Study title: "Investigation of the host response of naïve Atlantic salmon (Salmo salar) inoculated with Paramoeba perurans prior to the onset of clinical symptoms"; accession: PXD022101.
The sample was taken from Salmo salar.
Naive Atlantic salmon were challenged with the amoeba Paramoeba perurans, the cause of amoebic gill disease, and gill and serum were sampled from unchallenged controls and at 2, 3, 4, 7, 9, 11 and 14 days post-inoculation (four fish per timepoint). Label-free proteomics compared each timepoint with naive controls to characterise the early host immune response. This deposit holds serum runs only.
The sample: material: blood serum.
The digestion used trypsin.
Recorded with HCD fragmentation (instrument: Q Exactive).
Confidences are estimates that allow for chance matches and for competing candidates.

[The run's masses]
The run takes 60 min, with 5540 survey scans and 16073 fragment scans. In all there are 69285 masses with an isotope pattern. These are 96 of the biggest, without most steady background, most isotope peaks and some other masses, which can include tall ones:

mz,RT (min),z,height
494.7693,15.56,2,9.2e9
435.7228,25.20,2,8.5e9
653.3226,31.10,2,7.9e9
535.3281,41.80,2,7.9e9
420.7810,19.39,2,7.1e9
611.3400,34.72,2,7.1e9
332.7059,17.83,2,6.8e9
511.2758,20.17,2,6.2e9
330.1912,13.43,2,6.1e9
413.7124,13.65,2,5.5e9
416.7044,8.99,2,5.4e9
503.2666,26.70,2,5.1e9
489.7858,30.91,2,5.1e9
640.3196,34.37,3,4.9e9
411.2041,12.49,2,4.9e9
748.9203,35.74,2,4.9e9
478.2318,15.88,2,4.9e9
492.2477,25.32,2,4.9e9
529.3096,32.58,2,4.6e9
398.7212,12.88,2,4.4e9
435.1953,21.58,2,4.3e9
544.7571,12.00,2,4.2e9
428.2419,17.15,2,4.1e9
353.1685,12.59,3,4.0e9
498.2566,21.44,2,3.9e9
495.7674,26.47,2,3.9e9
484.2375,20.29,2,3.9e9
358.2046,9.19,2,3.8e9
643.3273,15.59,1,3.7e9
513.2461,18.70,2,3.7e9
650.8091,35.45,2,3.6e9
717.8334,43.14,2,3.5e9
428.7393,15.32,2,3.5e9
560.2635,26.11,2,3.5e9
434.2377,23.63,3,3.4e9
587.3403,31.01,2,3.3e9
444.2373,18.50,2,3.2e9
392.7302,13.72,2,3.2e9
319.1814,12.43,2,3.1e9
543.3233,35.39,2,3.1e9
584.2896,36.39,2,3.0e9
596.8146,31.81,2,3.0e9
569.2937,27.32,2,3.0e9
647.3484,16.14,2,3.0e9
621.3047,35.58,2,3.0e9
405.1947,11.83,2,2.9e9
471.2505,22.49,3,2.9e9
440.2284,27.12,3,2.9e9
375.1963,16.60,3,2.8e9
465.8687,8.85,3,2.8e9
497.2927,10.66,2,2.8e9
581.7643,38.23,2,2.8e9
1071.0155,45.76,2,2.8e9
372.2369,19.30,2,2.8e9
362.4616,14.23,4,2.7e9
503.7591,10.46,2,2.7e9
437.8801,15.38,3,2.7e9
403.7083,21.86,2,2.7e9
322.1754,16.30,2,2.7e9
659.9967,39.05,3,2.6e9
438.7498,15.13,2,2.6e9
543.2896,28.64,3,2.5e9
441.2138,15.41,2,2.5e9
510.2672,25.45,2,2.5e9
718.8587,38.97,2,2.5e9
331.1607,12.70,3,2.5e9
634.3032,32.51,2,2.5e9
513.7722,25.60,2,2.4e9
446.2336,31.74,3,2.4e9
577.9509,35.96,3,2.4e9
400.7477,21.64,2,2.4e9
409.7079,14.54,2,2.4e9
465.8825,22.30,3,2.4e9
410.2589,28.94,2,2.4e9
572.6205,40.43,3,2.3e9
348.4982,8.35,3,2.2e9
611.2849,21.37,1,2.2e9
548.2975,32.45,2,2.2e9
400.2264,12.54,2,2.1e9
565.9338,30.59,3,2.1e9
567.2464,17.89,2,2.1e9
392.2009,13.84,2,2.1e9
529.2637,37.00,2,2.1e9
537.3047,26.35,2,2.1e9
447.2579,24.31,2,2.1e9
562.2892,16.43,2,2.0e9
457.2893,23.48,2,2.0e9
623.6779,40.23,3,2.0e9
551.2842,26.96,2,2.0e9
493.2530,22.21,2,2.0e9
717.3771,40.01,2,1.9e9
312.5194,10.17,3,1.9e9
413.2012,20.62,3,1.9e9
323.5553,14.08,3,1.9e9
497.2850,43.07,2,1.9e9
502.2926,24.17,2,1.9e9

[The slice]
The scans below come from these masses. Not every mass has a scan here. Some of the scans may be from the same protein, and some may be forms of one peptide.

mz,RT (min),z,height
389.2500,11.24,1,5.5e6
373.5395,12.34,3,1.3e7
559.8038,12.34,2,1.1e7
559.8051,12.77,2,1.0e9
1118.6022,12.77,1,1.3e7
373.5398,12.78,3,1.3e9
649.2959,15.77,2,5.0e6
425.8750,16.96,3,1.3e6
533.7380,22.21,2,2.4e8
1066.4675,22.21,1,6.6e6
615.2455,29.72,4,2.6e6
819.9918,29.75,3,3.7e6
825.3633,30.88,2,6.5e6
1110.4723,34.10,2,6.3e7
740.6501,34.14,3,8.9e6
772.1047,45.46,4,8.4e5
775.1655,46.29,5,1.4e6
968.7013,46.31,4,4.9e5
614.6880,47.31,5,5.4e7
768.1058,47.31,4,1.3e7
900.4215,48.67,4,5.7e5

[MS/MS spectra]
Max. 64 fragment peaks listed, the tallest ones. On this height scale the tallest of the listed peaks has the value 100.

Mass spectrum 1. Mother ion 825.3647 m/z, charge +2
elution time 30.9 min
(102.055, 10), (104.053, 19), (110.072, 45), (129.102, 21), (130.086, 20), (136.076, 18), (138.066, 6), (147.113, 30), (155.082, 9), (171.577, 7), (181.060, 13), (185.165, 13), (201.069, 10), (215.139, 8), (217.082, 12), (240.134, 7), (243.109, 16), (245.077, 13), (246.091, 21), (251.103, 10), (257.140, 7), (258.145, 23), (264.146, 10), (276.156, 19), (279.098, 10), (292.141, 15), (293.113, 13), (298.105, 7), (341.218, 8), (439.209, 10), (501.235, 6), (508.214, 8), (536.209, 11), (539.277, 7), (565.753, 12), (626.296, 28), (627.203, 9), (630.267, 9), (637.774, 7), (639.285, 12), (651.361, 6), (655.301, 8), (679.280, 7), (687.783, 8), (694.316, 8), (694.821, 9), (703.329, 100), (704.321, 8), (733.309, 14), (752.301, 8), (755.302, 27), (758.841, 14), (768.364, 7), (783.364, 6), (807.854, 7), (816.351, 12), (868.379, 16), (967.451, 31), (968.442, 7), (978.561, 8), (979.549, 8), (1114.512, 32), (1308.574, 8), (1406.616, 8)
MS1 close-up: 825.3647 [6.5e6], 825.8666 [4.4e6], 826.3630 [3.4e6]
Suggested sequence: DEPGHFVLPC[Carbamidomethyl]AEEK and a sodium ion in place of a proton (+21.982 Da), position not fixed by the fragments, probability 90%
Assignments: 102.055 [immonium E]; 110.072 [immonium H]; 129.102 [y1-H2O]; 130.086 [y1-NH3]; 147.113 [y1]; 155.082 [int PG]; 217.082 [a2]; 245.077 [b2]; 258.145 [y2-H2O]; 276.156 [y2]; 292.141 [int PGH]; 439.209 [b8-H2O 2+]; 508.214 [a5]; 536.209 [b5]; 626.296 [y10 2+]; 651.361 [int PGHFVL]; 687.783 [b12 2+]; 694.316 [y12-H2O 2+]; 694.821 [y12-NH3 2+]; 703.329 [y12 2+]; 752.301 [b13 2+]; 755.302 [y6]; 758.841 [y13-H2O 2+]; 816.351 [prec-H2O 2+]; 868.379 [y7]; 967.451 [y8]; 1114.512 [y9]

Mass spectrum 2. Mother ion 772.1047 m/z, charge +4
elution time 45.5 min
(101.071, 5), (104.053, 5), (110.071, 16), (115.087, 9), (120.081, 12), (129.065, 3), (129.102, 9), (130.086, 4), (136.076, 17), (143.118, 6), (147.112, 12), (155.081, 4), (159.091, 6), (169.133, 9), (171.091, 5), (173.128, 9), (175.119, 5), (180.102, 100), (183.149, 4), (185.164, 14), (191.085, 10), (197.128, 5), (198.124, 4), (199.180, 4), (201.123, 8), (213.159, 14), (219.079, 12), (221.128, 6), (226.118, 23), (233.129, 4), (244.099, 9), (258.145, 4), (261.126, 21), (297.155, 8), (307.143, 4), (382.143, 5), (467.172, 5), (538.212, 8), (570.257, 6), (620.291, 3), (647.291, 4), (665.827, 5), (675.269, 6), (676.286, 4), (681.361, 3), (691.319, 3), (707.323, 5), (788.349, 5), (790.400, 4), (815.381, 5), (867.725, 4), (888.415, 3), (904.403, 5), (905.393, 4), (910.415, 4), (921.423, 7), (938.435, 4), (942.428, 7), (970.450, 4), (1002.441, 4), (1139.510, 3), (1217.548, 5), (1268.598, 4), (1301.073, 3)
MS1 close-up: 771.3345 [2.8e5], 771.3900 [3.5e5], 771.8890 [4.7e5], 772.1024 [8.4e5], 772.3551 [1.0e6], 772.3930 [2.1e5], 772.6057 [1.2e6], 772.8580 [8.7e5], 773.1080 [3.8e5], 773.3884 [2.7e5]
Suggested sequence: IM[Oxidation]PQASFDQLHM[Oxidation]VSETVHDVLHAC[Carbamidomethyl]C[Carbamidomethyl]K, probability 90%
Assignments: 101.071 [immonium Q]; 104.053 [immonium M]; 110.071 [immonium H]; 120.081 [immonium F]; 129.102 [y1-H2O]; 130.086 [y1-NH3]; 147.112 [y1]; 197.128 [b2-CH4SO]; 233.129 [a2]; 261.126 [b2]; 297.155 [int PQA]; 307.143 [y2]; 467.172 [y3]; 538.212 [y4]; 570.257 [y9 2+]; 675.269 [y5]; 707.323 [b12-H2O 2+]; 788.349 [y6]; 942.428 [y24 3+]; 1002.441 [y8]; 1139.510 [y9]

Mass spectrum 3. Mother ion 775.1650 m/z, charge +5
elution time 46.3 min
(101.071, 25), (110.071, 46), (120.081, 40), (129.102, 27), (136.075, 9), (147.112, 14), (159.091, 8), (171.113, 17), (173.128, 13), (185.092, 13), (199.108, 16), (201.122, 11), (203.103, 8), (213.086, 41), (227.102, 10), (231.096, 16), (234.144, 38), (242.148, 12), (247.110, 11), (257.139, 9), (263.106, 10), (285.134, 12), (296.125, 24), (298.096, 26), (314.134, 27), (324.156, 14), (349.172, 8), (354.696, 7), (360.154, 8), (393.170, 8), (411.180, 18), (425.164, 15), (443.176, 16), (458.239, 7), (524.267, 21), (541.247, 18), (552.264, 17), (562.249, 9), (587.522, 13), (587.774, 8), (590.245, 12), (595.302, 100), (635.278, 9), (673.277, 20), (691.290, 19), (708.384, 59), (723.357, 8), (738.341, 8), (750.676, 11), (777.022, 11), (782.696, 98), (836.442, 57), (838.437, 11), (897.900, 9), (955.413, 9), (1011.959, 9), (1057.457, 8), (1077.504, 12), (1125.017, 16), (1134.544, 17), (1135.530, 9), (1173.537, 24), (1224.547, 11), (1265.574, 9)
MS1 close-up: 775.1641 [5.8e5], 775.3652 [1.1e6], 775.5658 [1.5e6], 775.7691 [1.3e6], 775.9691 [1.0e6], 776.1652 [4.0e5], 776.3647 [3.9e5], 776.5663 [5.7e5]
Suggested sequence: HC[Carbamidomethyl]ILAIQPDTEFTPPELDASSFHMGPELC[Carbamidomethyl]TKDSK, probability 99%
Assignments: 101.071 [immonium Q]; 110.071 [immonium H]; 120.081 [immonium F]; 129.102 [y1-H2O]; 147.112 [y1]; 171.113 [int TP-CO]; 185.092 [int PD-CO]; 199.108 [int TP]; 203.103 [int TE-CO]; 213.086 [int PD]; 227.102 [int PE]; 231.096 [int TE]; 234.144 [y2]; 242.148 [int IQ]; 257.139 [int FH-CO]; 285.134 [int FH]; 296.125 [int PDT-H2O]; 298.096 [b2]; 314.134 [int PDT]; 324.156 [int PPE]; 349.172 [y3]; 354.696 [b6 2+]; 393.170 [b3-H2O]; 411.180 [b3]; 443.176 [int PDTE]; 458.239 [b8-H2O 2+]; 524.267 [b4]; 552.264 [int PPELD]; 590.245 [int PDTEF]; 595.302 [b5]; 691.290 [int PDTEFT]; 708.384 [b6]; 738.341 [y6]; 782.696 [y21 3+]; 836.442 [b7]; 897.900 [y16 2+]; 955.413 [y17 2+]; 1011.959 [y18 2+]; 1125.017 [y20 2+]; 1134.544 [y10]; 1173.537 [y21 2+]; 1265.574 [y11]

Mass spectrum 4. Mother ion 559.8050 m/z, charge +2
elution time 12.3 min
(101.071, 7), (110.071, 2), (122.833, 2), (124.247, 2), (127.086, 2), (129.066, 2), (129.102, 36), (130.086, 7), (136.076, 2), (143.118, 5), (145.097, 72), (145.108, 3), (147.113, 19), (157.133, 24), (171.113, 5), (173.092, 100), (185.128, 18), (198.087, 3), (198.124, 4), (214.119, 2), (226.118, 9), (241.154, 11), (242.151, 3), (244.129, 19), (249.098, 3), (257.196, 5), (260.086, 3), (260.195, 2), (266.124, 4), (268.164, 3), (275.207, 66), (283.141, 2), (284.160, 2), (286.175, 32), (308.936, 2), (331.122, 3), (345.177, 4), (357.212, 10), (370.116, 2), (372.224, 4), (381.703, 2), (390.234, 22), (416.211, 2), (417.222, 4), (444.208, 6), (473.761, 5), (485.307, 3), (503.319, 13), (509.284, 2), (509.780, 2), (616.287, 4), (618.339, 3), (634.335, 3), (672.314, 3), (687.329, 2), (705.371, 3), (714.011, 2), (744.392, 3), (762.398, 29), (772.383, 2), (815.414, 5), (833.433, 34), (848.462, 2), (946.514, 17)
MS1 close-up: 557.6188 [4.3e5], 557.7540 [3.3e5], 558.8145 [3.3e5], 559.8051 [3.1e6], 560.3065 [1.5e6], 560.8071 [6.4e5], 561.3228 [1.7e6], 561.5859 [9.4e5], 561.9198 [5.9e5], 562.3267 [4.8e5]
Suggested sequence: TALAGSDIDKK, probability 99%
Assignments: 101.071 [int AG-CO]; 129.066 [int AG]; 129.102 [y1-H2O]; 130.086 [y1-NH3]; 145.097 [a2]; 147.113 [y1]; 157.133 [int AL-CO]; 173.092 [b2]; 185.128 [int AL]; 242.151 [int LAG]; 244.129 [int DK]; 257.196 [y2-H2O]; 260.086 [int GSD]; 268.164 [b3-H2O]; 275.207 [y2]; 286.175 [b3]; 331.122 [int AGSD]; 357.212 [b4]; 372.224 [y3-H2O]; 381.703 [y7 2+]; 390.234 [y3]; 417.222 [y8 2+]; 473.761 [y9 2+]; 485.307 [y4-H2O]; 503.319 [y4]; 509.284 [y10 2+]; 616.287 [b7]; 618.339 [y5]; 705.371 [y6]; 744.392 [y7-H2O]; 762.398 [y7]; 815.414 [y8-H2O]; 833.433 [y8]; 946.514 [y9]

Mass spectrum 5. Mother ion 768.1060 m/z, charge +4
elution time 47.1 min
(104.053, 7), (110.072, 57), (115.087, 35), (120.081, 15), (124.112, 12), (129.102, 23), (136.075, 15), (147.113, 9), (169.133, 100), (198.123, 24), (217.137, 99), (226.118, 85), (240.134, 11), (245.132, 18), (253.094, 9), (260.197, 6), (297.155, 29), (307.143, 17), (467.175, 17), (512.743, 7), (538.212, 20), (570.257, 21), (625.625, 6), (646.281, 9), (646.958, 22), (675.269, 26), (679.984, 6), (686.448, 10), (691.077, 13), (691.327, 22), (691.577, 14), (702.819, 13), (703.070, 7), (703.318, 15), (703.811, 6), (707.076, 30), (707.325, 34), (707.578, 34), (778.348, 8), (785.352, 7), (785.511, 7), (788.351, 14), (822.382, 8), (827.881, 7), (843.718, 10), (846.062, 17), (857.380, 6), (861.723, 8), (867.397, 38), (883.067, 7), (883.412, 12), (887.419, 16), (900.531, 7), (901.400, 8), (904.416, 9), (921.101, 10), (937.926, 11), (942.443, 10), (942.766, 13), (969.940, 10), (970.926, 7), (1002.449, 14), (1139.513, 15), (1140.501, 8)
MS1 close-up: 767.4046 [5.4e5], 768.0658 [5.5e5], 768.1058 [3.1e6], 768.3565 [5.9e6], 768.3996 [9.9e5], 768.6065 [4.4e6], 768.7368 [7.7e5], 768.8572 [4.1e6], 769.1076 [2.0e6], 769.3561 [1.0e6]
Against scan 2, the neutral mass is about 15.99 Da lighter. Shared peaks include scan 2's y3, y4, y5, y6, y8, y9, y9 2+ and y24 3+. Moved by the same mass: that scan's b2 to 245.132.
Suggested sequence: IMPQASFDQLHM[Oxidation]VSETVHDVLHAC[Carbamidomethyl]C[Carbamidomethyl]K, probability 99%
Assignments: 104.053 [immonium M]; 110.072 [immonium H]; 120.081 [immonium F]; 129.102 [y1-H2O]; 147.113 [y1]; 198.123 [int PQ-CO]; 217.137 [a2]; 226.118 [int PQ]; 245.132 [b2]; 253.094 [int HD]; 297.155 [int PQA]; 307.143 [y2]; 467.175 [y3]; 538.212 [y4]; 570.257 [y9 2+]; 646.281 [int PQASFD]; 646.958 [y16 3+]; 675.269 [y5]; 707.076 [y24 4+]; 707.325 [y24 4+ isotope]; 707.578 [y24 4+ 2nd isotope]; 778.348 [y13 2+]; 788.351 [y6]; 827.881 [y14 2+]; 843.718 [y21 3+]; 857.380 [b15-NH3 2+]; 867.397 [y22 3+]; 887.419 [y7]; 901.400 [y15 2+]; 942.443 [y24 3+]; 969.940 [y16 2+]; 1002.449 [y8]; 1139.513 [y9]

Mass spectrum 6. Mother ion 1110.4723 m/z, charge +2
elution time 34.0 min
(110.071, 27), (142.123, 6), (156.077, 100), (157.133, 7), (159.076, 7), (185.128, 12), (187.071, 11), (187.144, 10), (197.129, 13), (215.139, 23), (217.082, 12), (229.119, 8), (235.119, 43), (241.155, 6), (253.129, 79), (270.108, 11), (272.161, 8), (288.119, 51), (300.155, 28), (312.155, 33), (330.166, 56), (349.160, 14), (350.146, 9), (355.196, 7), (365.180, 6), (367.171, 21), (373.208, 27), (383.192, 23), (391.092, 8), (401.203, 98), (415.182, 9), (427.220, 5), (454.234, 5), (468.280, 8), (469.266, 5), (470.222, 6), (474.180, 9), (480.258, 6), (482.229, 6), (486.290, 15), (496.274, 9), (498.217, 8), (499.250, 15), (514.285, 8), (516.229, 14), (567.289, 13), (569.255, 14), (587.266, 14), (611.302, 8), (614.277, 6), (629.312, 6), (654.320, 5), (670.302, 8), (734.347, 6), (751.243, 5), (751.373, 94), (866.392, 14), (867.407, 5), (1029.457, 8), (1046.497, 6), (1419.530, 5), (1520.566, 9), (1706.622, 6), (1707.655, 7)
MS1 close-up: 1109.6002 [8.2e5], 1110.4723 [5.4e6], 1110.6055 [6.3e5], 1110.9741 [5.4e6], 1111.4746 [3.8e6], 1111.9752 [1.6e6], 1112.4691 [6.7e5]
Suggested sequence: LTDAIDATC[Carbamidomethyl]DDYDPSSINPH, probability 99%
Assignments: 110.071 [immonium H]; 156.077 [y1]; 157.133 [int AI-CO]; 159.076 [int DA-CO]; 185.128 [int AI]; 187.071 [int DA]; 187.144 [a2]; 197.129 [b2-H2O]; 215.139 [b2]; 217.082 [int TD]; 229.119 [int ID]; 235.119 [y2-H2O]; 253.129 [y2]; 270.108 [int TDA-H2O]; 288.119 [int TDA]; 300.155 [int DAI]; 312.155 [b3-H2O]; 330.166 [b3]; 349.160 [y3-H2O]; 350.146 [y3-NH3]; 367.171 [y3]; 373.208 [a4]; 383.192 [b4-H2O]; 391.092 [int C[Carbamidomethyl]DD]; 401.203 [b4]; 415.182 [int DAID]; 480.258 [y4]; 486.290 [a5]; 496.274 [b5-H2O]; 499.250 [int PSSIN]; 514.285 [b5]; 567.289 [y5]; 611.302 [b6-H2O]; 629.312 [b6]; 654.320 [y6]; 734.347 [y7-NH3]; 751.373 [y7]; 866.392 [y8]; 1029.457 [y9]

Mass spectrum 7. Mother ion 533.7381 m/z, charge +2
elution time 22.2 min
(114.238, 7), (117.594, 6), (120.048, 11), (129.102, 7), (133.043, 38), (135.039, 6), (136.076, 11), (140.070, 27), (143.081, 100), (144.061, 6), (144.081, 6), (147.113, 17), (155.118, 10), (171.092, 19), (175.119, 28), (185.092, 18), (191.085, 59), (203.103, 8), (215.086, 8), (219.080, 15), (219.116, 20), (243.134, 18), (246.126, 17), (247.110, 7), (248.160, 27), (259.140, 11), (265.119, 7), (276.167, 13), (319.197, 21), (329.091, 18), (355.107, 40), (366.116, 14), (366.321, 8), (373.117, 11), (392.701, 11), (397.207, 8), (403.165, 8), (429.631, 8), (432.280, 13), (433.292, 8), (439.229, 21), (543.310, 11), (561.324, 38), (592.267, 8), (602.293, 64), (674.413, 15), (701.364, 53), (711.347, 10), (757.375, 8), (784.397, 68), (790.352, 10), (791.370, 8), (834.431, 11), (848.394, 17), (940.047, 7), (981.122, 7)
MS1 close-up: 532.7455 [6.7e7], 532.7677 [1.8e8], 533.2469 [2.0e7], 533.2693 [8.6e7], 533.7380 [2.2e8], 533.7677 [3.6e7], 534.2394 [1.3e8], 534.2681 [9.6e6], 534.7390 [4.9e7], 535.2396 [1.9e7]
Suggested sequence: SMM[Oxidation]VYYTR, probability 99%
Assignments: 136.076 [immonium Y]; 175.119 [y1]; 191.085 [a2]; 219.080 [b2]; 259.140 [y2-NH3]; 276.167 [y2]; 366.116 [b3]; 439.229 [y3]; 602.293 [y4]; 701.364 [y5]; 784.397 [y6-CH4SO]; 848.394 [y6]
Probably mixed in: ETC[Carbamidomethyl]IELATK (2+), giving 147.113 [y1]; 248.160 [y2]; 319.197 [y3]; 432.280 [y4]; 561.324 [y5]; 674.413 [y6]

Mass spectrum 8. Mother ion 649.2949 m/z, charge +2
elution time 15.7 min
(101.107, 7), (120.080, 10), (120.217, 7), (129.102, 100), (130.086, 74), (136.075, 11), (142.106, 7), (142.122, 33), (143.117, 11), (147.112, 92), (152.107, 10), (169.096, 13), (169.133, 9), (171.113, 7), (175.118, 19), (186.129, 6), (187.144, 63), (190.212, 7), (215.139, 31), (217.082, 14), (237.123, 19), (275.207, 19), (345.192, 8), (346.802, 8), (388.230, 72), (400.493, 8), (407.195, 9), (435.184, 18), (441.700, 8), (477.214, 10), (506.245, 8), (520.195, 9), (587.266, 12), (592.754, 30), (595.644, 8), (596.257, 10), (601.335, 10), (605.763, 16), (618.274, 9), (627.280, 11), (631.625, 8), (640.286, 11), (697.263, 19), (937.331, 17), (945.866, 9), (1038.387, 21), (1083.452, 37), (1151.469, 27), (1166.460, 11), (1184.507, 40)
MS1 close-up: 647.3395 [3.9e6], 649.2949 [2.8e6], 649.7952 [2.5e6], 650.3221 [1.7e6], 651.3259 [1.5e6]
Suggested sequence: ITDETDYYKK, carrying a sodium ion in place of a proton (+21.982 Da) at an undetermined site, probability 90%
Assignments: 101.107 [immonium K]; 129.102 [y1-H2O]; 130.086 [y1-NH3]; 136.075 [immonium Y]; 147.112 [y1]; 187.144 [a2]; 215.139 [b2]; 217.082 [int TD]; 275.207 [y2]; 592.754 [y9 2+]; 601.335 [y4]; 640.286 [prec-H2O 2+]; 697.263 [b6]; 1083.452 [y8]; 1151.469 [b9]; 1184.507 [y9]

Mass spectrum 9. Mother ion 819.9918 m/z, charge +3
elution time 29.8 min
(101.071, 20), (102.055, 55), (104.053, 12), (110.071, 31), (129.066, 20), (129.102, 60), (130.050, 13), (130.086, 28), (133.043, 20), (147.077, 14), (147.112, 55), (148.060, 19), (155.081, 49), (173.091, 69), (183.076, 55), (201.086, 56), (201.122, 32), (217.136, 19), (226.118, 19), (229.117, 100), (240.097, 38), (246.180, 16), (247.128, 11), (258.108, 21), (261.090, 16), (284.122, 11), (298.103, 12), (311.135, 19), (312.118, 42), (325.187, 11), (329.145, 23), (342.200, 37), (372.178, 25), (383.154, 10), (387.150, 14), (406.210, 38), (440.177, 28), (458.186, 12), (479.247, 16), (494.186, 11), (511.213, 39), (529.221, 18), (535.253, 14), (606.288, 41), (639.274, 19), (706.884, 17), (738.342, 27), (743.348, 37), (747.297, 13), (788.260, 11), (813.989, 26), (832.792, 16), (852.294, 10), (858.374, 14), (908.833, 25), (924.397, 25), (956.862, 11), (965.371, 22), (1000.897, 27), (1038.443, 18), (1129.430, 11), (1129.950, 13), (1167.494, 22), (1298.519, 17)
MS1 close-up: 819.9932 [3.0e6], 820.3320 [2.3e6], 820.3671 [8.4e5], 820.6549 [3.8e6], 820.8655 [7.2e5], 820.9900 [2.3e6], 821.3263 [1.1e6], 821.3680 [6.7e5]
Suggested sequence: EAEQALLQC[Carbamidomethyl]C[Carbamidomethyl]DMEDHAEC[Carbamidomethyl]VK plus a sodium ion in place of a proton (+21.982 Da), site not determined, probability 90%
Assignments: 101.071 [immonium Q]; 102.055 [a1]; 104.053 [immonium M]; 110.071 [immonium H]; 129.102 [y1-H2O]; 130.086 [y1-NH3]; 133.043 [immonium C(cam)]; 147.112 [y1]; 173.091 [a2]; 183.076 [b2-H2O]; 201.086 [b2]; 240.097 [int EQ-H2O]; 246.180 [y2]; 258.108 [int EQ]; 261.090 [int ME]; 311.135 [int AEQ-H2O]; 312.118 [b3-H2O]; 329.145 [int AEQ]; 372.178 [y6 2+]; 406.210 [y3]; 440.177 [b4-H2O]; 458.186 [b4]; 511.213 [b5-H2O]; 529.221 [b5]; 535.253 [y4]; 606.288 [y5]; 743.348 [y6]; 788.260 [y12 2+]; 813.989 [prec-H2O 3+]; 852.294 [y13 2+]; 858.374 [y7]; 908.833 [y14 2+]; 956.862 [y15-NH3 2+]; 965.371 [y15 2+]; 1000.897 [y16 2+]

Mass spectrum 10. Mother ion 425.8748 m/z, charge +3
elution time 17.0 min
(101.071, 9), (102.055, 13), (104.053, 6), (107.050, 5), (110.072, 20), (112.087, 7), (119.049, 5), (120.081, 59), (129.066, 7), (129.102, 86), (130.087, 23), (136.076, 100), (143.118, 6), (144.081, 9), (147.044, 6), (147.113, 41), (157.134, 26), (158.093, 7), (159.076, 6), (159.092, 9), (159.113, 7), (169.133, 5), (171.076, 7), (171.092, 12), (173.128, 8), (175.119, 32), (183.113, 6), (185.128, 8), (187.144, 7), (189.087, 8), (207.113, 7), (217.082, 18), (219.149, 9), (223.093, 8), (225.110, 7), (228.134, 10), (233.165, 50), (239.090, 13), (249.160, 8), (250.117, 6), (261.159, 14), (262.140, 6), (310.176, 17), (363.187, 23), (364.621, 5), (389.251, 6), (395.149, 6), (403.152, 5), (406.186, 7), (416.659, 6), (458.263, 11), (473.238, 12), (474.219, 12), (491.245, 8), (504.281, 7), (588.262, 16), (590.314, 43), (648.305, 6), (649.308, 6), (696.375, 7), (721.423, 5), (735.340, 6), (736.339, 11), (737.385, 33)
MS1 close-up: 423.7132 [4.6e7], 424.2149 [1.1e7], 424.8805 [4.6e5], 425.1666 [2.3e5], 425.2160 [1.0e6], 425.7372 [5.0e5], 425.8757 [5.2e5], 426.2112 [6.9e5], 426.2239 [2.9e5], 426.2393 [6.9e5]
Suggested sequence: KITDETDYYK, probability 99%
Assignments: 102.055 [immonium E]; 129.102 [y1-H2O]; 130.087 [y1-NH3]; 136.076 [immonium Y]; 147.113 [y1]; 310.176 [y2]; 458.263 [b4]; 473.238 [y3]; 588.262 [y4]

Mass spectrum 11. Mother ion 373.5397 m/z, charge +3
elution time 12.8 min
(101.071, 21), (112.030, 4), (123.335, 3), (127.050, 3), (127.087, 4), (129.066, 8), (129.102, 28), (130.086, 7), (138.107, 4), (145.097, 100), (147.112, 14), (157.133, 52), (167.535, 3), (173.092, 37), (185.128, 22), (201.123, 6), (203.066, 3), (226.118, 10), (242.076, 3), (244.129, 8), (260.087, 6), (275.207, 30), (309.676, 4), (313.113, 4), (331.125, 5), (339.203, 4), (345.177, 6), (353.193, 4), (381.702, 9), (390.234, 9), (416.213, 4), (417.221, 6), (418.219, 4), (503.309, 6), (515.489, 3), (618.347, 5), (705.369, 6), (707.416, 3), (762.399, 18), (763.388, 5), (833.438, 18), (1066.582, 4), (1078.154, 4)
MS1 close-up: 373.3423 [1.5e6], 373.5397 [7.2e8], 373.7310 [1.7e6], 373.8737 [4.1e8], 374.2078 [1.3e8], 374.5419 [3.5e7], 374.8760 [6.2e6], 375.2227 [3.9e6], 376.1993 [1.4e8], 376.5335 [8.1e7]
Same neutral mass as scan 4, in a different charge state. Recurring here: that scan's y1, y2, y3, y5, y7, y7 2+, y8 and y8 2+.
Suggested sequence: TALAGSDIDKK, probability 99%
Assignments: 101.071 [int AG-CO]; 129.066 [int AG]; 129.102 [y1-H2O]; 130.086 [y1-NH3]; 138.107 [y2 2+]; 145.097 [a2]; 147.112 [y1]; 157.133 [int AL-CO]; 173.092 [b2]; 185.128 [int AL]; 203.066 [int SD]; 242.076 [int GSD-H2O]; 244.129 [int DK]; 260.087 [int GSD]; 275.207 [y2]; 309.676 [y5 2+]; 331.125 [int AGSD]; 339.203 [b4-H2O]; 353.193 [y6 2+]; 381.702 [y7 2+]; 390.234 [y3]; 417.221 [y8 2+]; 618.347 [y5]; 762.399 [y7]; 833.438 [y8]

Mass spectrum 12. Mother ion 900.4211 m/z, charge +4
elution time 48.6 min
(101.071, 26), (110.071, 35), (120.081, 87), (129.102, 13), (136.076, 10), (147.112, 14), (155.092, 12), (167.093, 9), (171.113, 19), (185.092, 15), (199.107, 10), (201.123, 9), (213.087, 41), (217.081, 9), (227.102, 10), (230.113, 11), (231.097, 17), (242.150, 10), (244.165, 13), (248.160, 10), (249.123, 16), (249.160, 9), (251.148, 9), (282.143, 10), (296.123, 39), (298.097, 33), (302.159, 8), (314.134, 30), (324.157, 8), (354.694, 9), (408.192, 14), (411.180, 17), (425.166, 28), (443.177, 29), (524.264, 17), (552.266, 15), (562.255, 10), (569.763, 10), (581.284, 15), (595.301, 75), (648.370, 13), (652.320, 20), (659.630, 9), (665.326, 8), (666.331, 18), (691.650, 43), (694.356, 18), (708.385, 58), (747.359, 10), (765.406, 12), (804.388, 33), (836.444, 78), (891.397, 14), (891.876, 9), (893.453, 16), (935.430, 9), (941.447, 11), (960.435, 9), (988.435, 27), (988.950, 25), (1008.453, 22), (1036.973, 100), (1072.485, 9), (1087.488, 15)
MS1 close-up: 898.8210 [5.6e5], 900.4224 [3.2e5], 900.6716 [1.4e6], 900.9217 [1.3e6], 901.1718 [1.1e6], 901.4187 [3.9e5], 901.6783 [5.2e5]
Suggested sequence: HC[Carbamidomethyl]ILAIQPDTEFTPPE[Carbamidomethyl]LDASSFHMGPELC[Carbamidomethyl]TK, probability 30% / HC[Carbamidomethyl]ILAIQPDTEFTPPELDASSFH[Carbamidomethyl]MGPELC[Carbamidomethyl]TK, probability 25% / HC[Carbamidomethyl]ILAIQPDTEFTPPELD[Carbamidomethyl]ASSFHMGPELC[Carbamidomethyl]TK, probability 15%
Positional isomers that this scan does not fully resolve.
Assignments, assuming the first: 101.071 [immonium Q]; 110.071 [immonium H]; 120.081 [immonium F]; 129.102 [y1-H2O]; 147.112 [y1]; 171.113 [int TP-CO]; 185.092 [int PD-CO]; 199.107 [int TP]; 213.087 [int PD]; 217.081 [int DT]; 227.102 [int PE]; 231.097 [int TE]; 242.150 [int IQ]; 248.160 [y2]; 249.123 [int FT]; 296.123 [int PDT-H2O]; 298.097 [b2]; 314.134 [int PDT]; 354.694 [b6 2+]; 408.192 [y3]; 411.180 [b3]; 443.177 [int PDTE]; 524.264 [b4]; 595.301 [b5]; 691.650 [y18 3+]; 708.385 [b6]; 804.388 [y7]; 836.444 [b7]; 935.430 [y8]; 988.435 [y17 2+]; 1036.973 [y18 2+]; 1072.485 [y9]; 1087.488 [y19 2+]

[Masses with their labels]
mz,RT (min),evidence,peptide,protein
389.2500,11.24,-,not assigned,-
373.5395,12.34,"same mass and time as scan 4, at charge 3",TALAGSDIDKK,alb2 (or a close relative)
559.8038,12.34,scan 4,TALAGSDIDKK,alb2 (or a close relative)
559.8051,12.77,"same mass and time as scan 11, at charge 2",TALAGSDIDKK,alb2 (or a close relative)
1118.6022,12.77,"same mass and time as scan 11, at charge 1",TALAGSDIDKK,alb2 (or a close relative)
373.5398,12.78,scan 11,TALAGSDIDKK,alb2 (or a close relative)
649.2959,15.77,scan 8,"ITDETDYYKK, carrying a sodium ion in place of a proton (+21.982 Da) at an undetermined site",alb2 (or a close relative)
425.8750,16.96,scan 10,KITDETDYYK,alb2 (or a close relative)
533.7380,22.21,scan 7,SMM[Oxidation]VYYTR,alb2 (or a close relative)
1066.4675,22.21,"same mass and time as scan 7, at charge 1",SMM[Oxidation]VYYTR,alb2 (or a close relative)
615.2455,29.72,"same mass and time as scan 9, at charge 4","EAEQALLQC[Carbamidomethyl]C[Carbamidomethyl]DMEDHAEC[Carbamidomethyl]VK and a sodium ion in place of a proton (+21.982 Da), position not fixed by the fragments",alb2 (or a close relative)
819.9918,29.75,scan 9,EAEQALLQC[Carbamidomethyl]C[Carbamidomethyl]DMEDHAEC[Carbamidomethyl]VK with a sodium ion in place of a proton (+21.982 Da) (unlocalised),alb2 (or a close relative)
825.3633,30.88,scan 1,"DEPGHFVLPC[Carbamidomethyl]AEEK plus a sodium ion in place of a proton (+21.982 Da), site not determined",alb2
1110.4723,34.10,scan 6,LTDAIDATC[Carbamidomethyl]DDYDPSSINPH,alb2 (or a close relative)
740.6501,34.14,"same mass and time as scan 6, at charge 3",LTDAIDATC[Carbamidomethyl]DDYDPSSINPH,alb2 (or a close relative)
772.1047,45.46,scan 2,IM[Oxidation]PQASFDQLHM[Oxidation]VSETVHDVLHAC[Carbamidomethyl]C[Carbamidomethyl]K,alb2 (or a close relative)
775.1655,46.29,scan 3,HC[Carbamidomethyl]ILAIQPDTEFTPPELDASSFHMGPELC[Carbamidomethyl]TKDSK,alb2 (or a close relative)
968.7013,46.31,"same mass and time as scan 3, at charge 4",HC[Carbamidomethyl]ILAIQPDTEFTPPELDASSFHMGPELC[Carbamidomethyl]TKDSK,alb2 (or a close relative)
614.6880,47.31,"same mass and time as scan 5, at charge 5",IMPQASFDQLHM[Oxidation]VSETVHDVLHAC[Carbamidomethyl]C[Carbamidomethyl]K,alb2 (or a close relative)
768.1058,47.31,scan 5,IMPQASFDQLHM[Oxidation]VSETVHDVLHAC[Carbamidomethyl]C[Carbamidomethyl]K,alb2 (or a close relative)
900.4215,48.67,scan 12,HC[Carbamidomethyl]ILAIQPDTEFTPPE[Carbamidomethyl]LDASSFHMGPELC[Carbamidomethyl]TK (only a guess),"alb2 (or a close relative), if the peptide is right"

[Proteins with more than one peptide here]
- Scans 1, 2, 3, 4, 5, 6, 7, 8, 9, 10 and 11: 9 peptides of Albumin 2 (alb2, Q03156). These scans cover residues 372-412, 428-495 and 509-542 of its 608 residues. 8 of the peptides could also come from a close relative. Scan 12 may belong here too.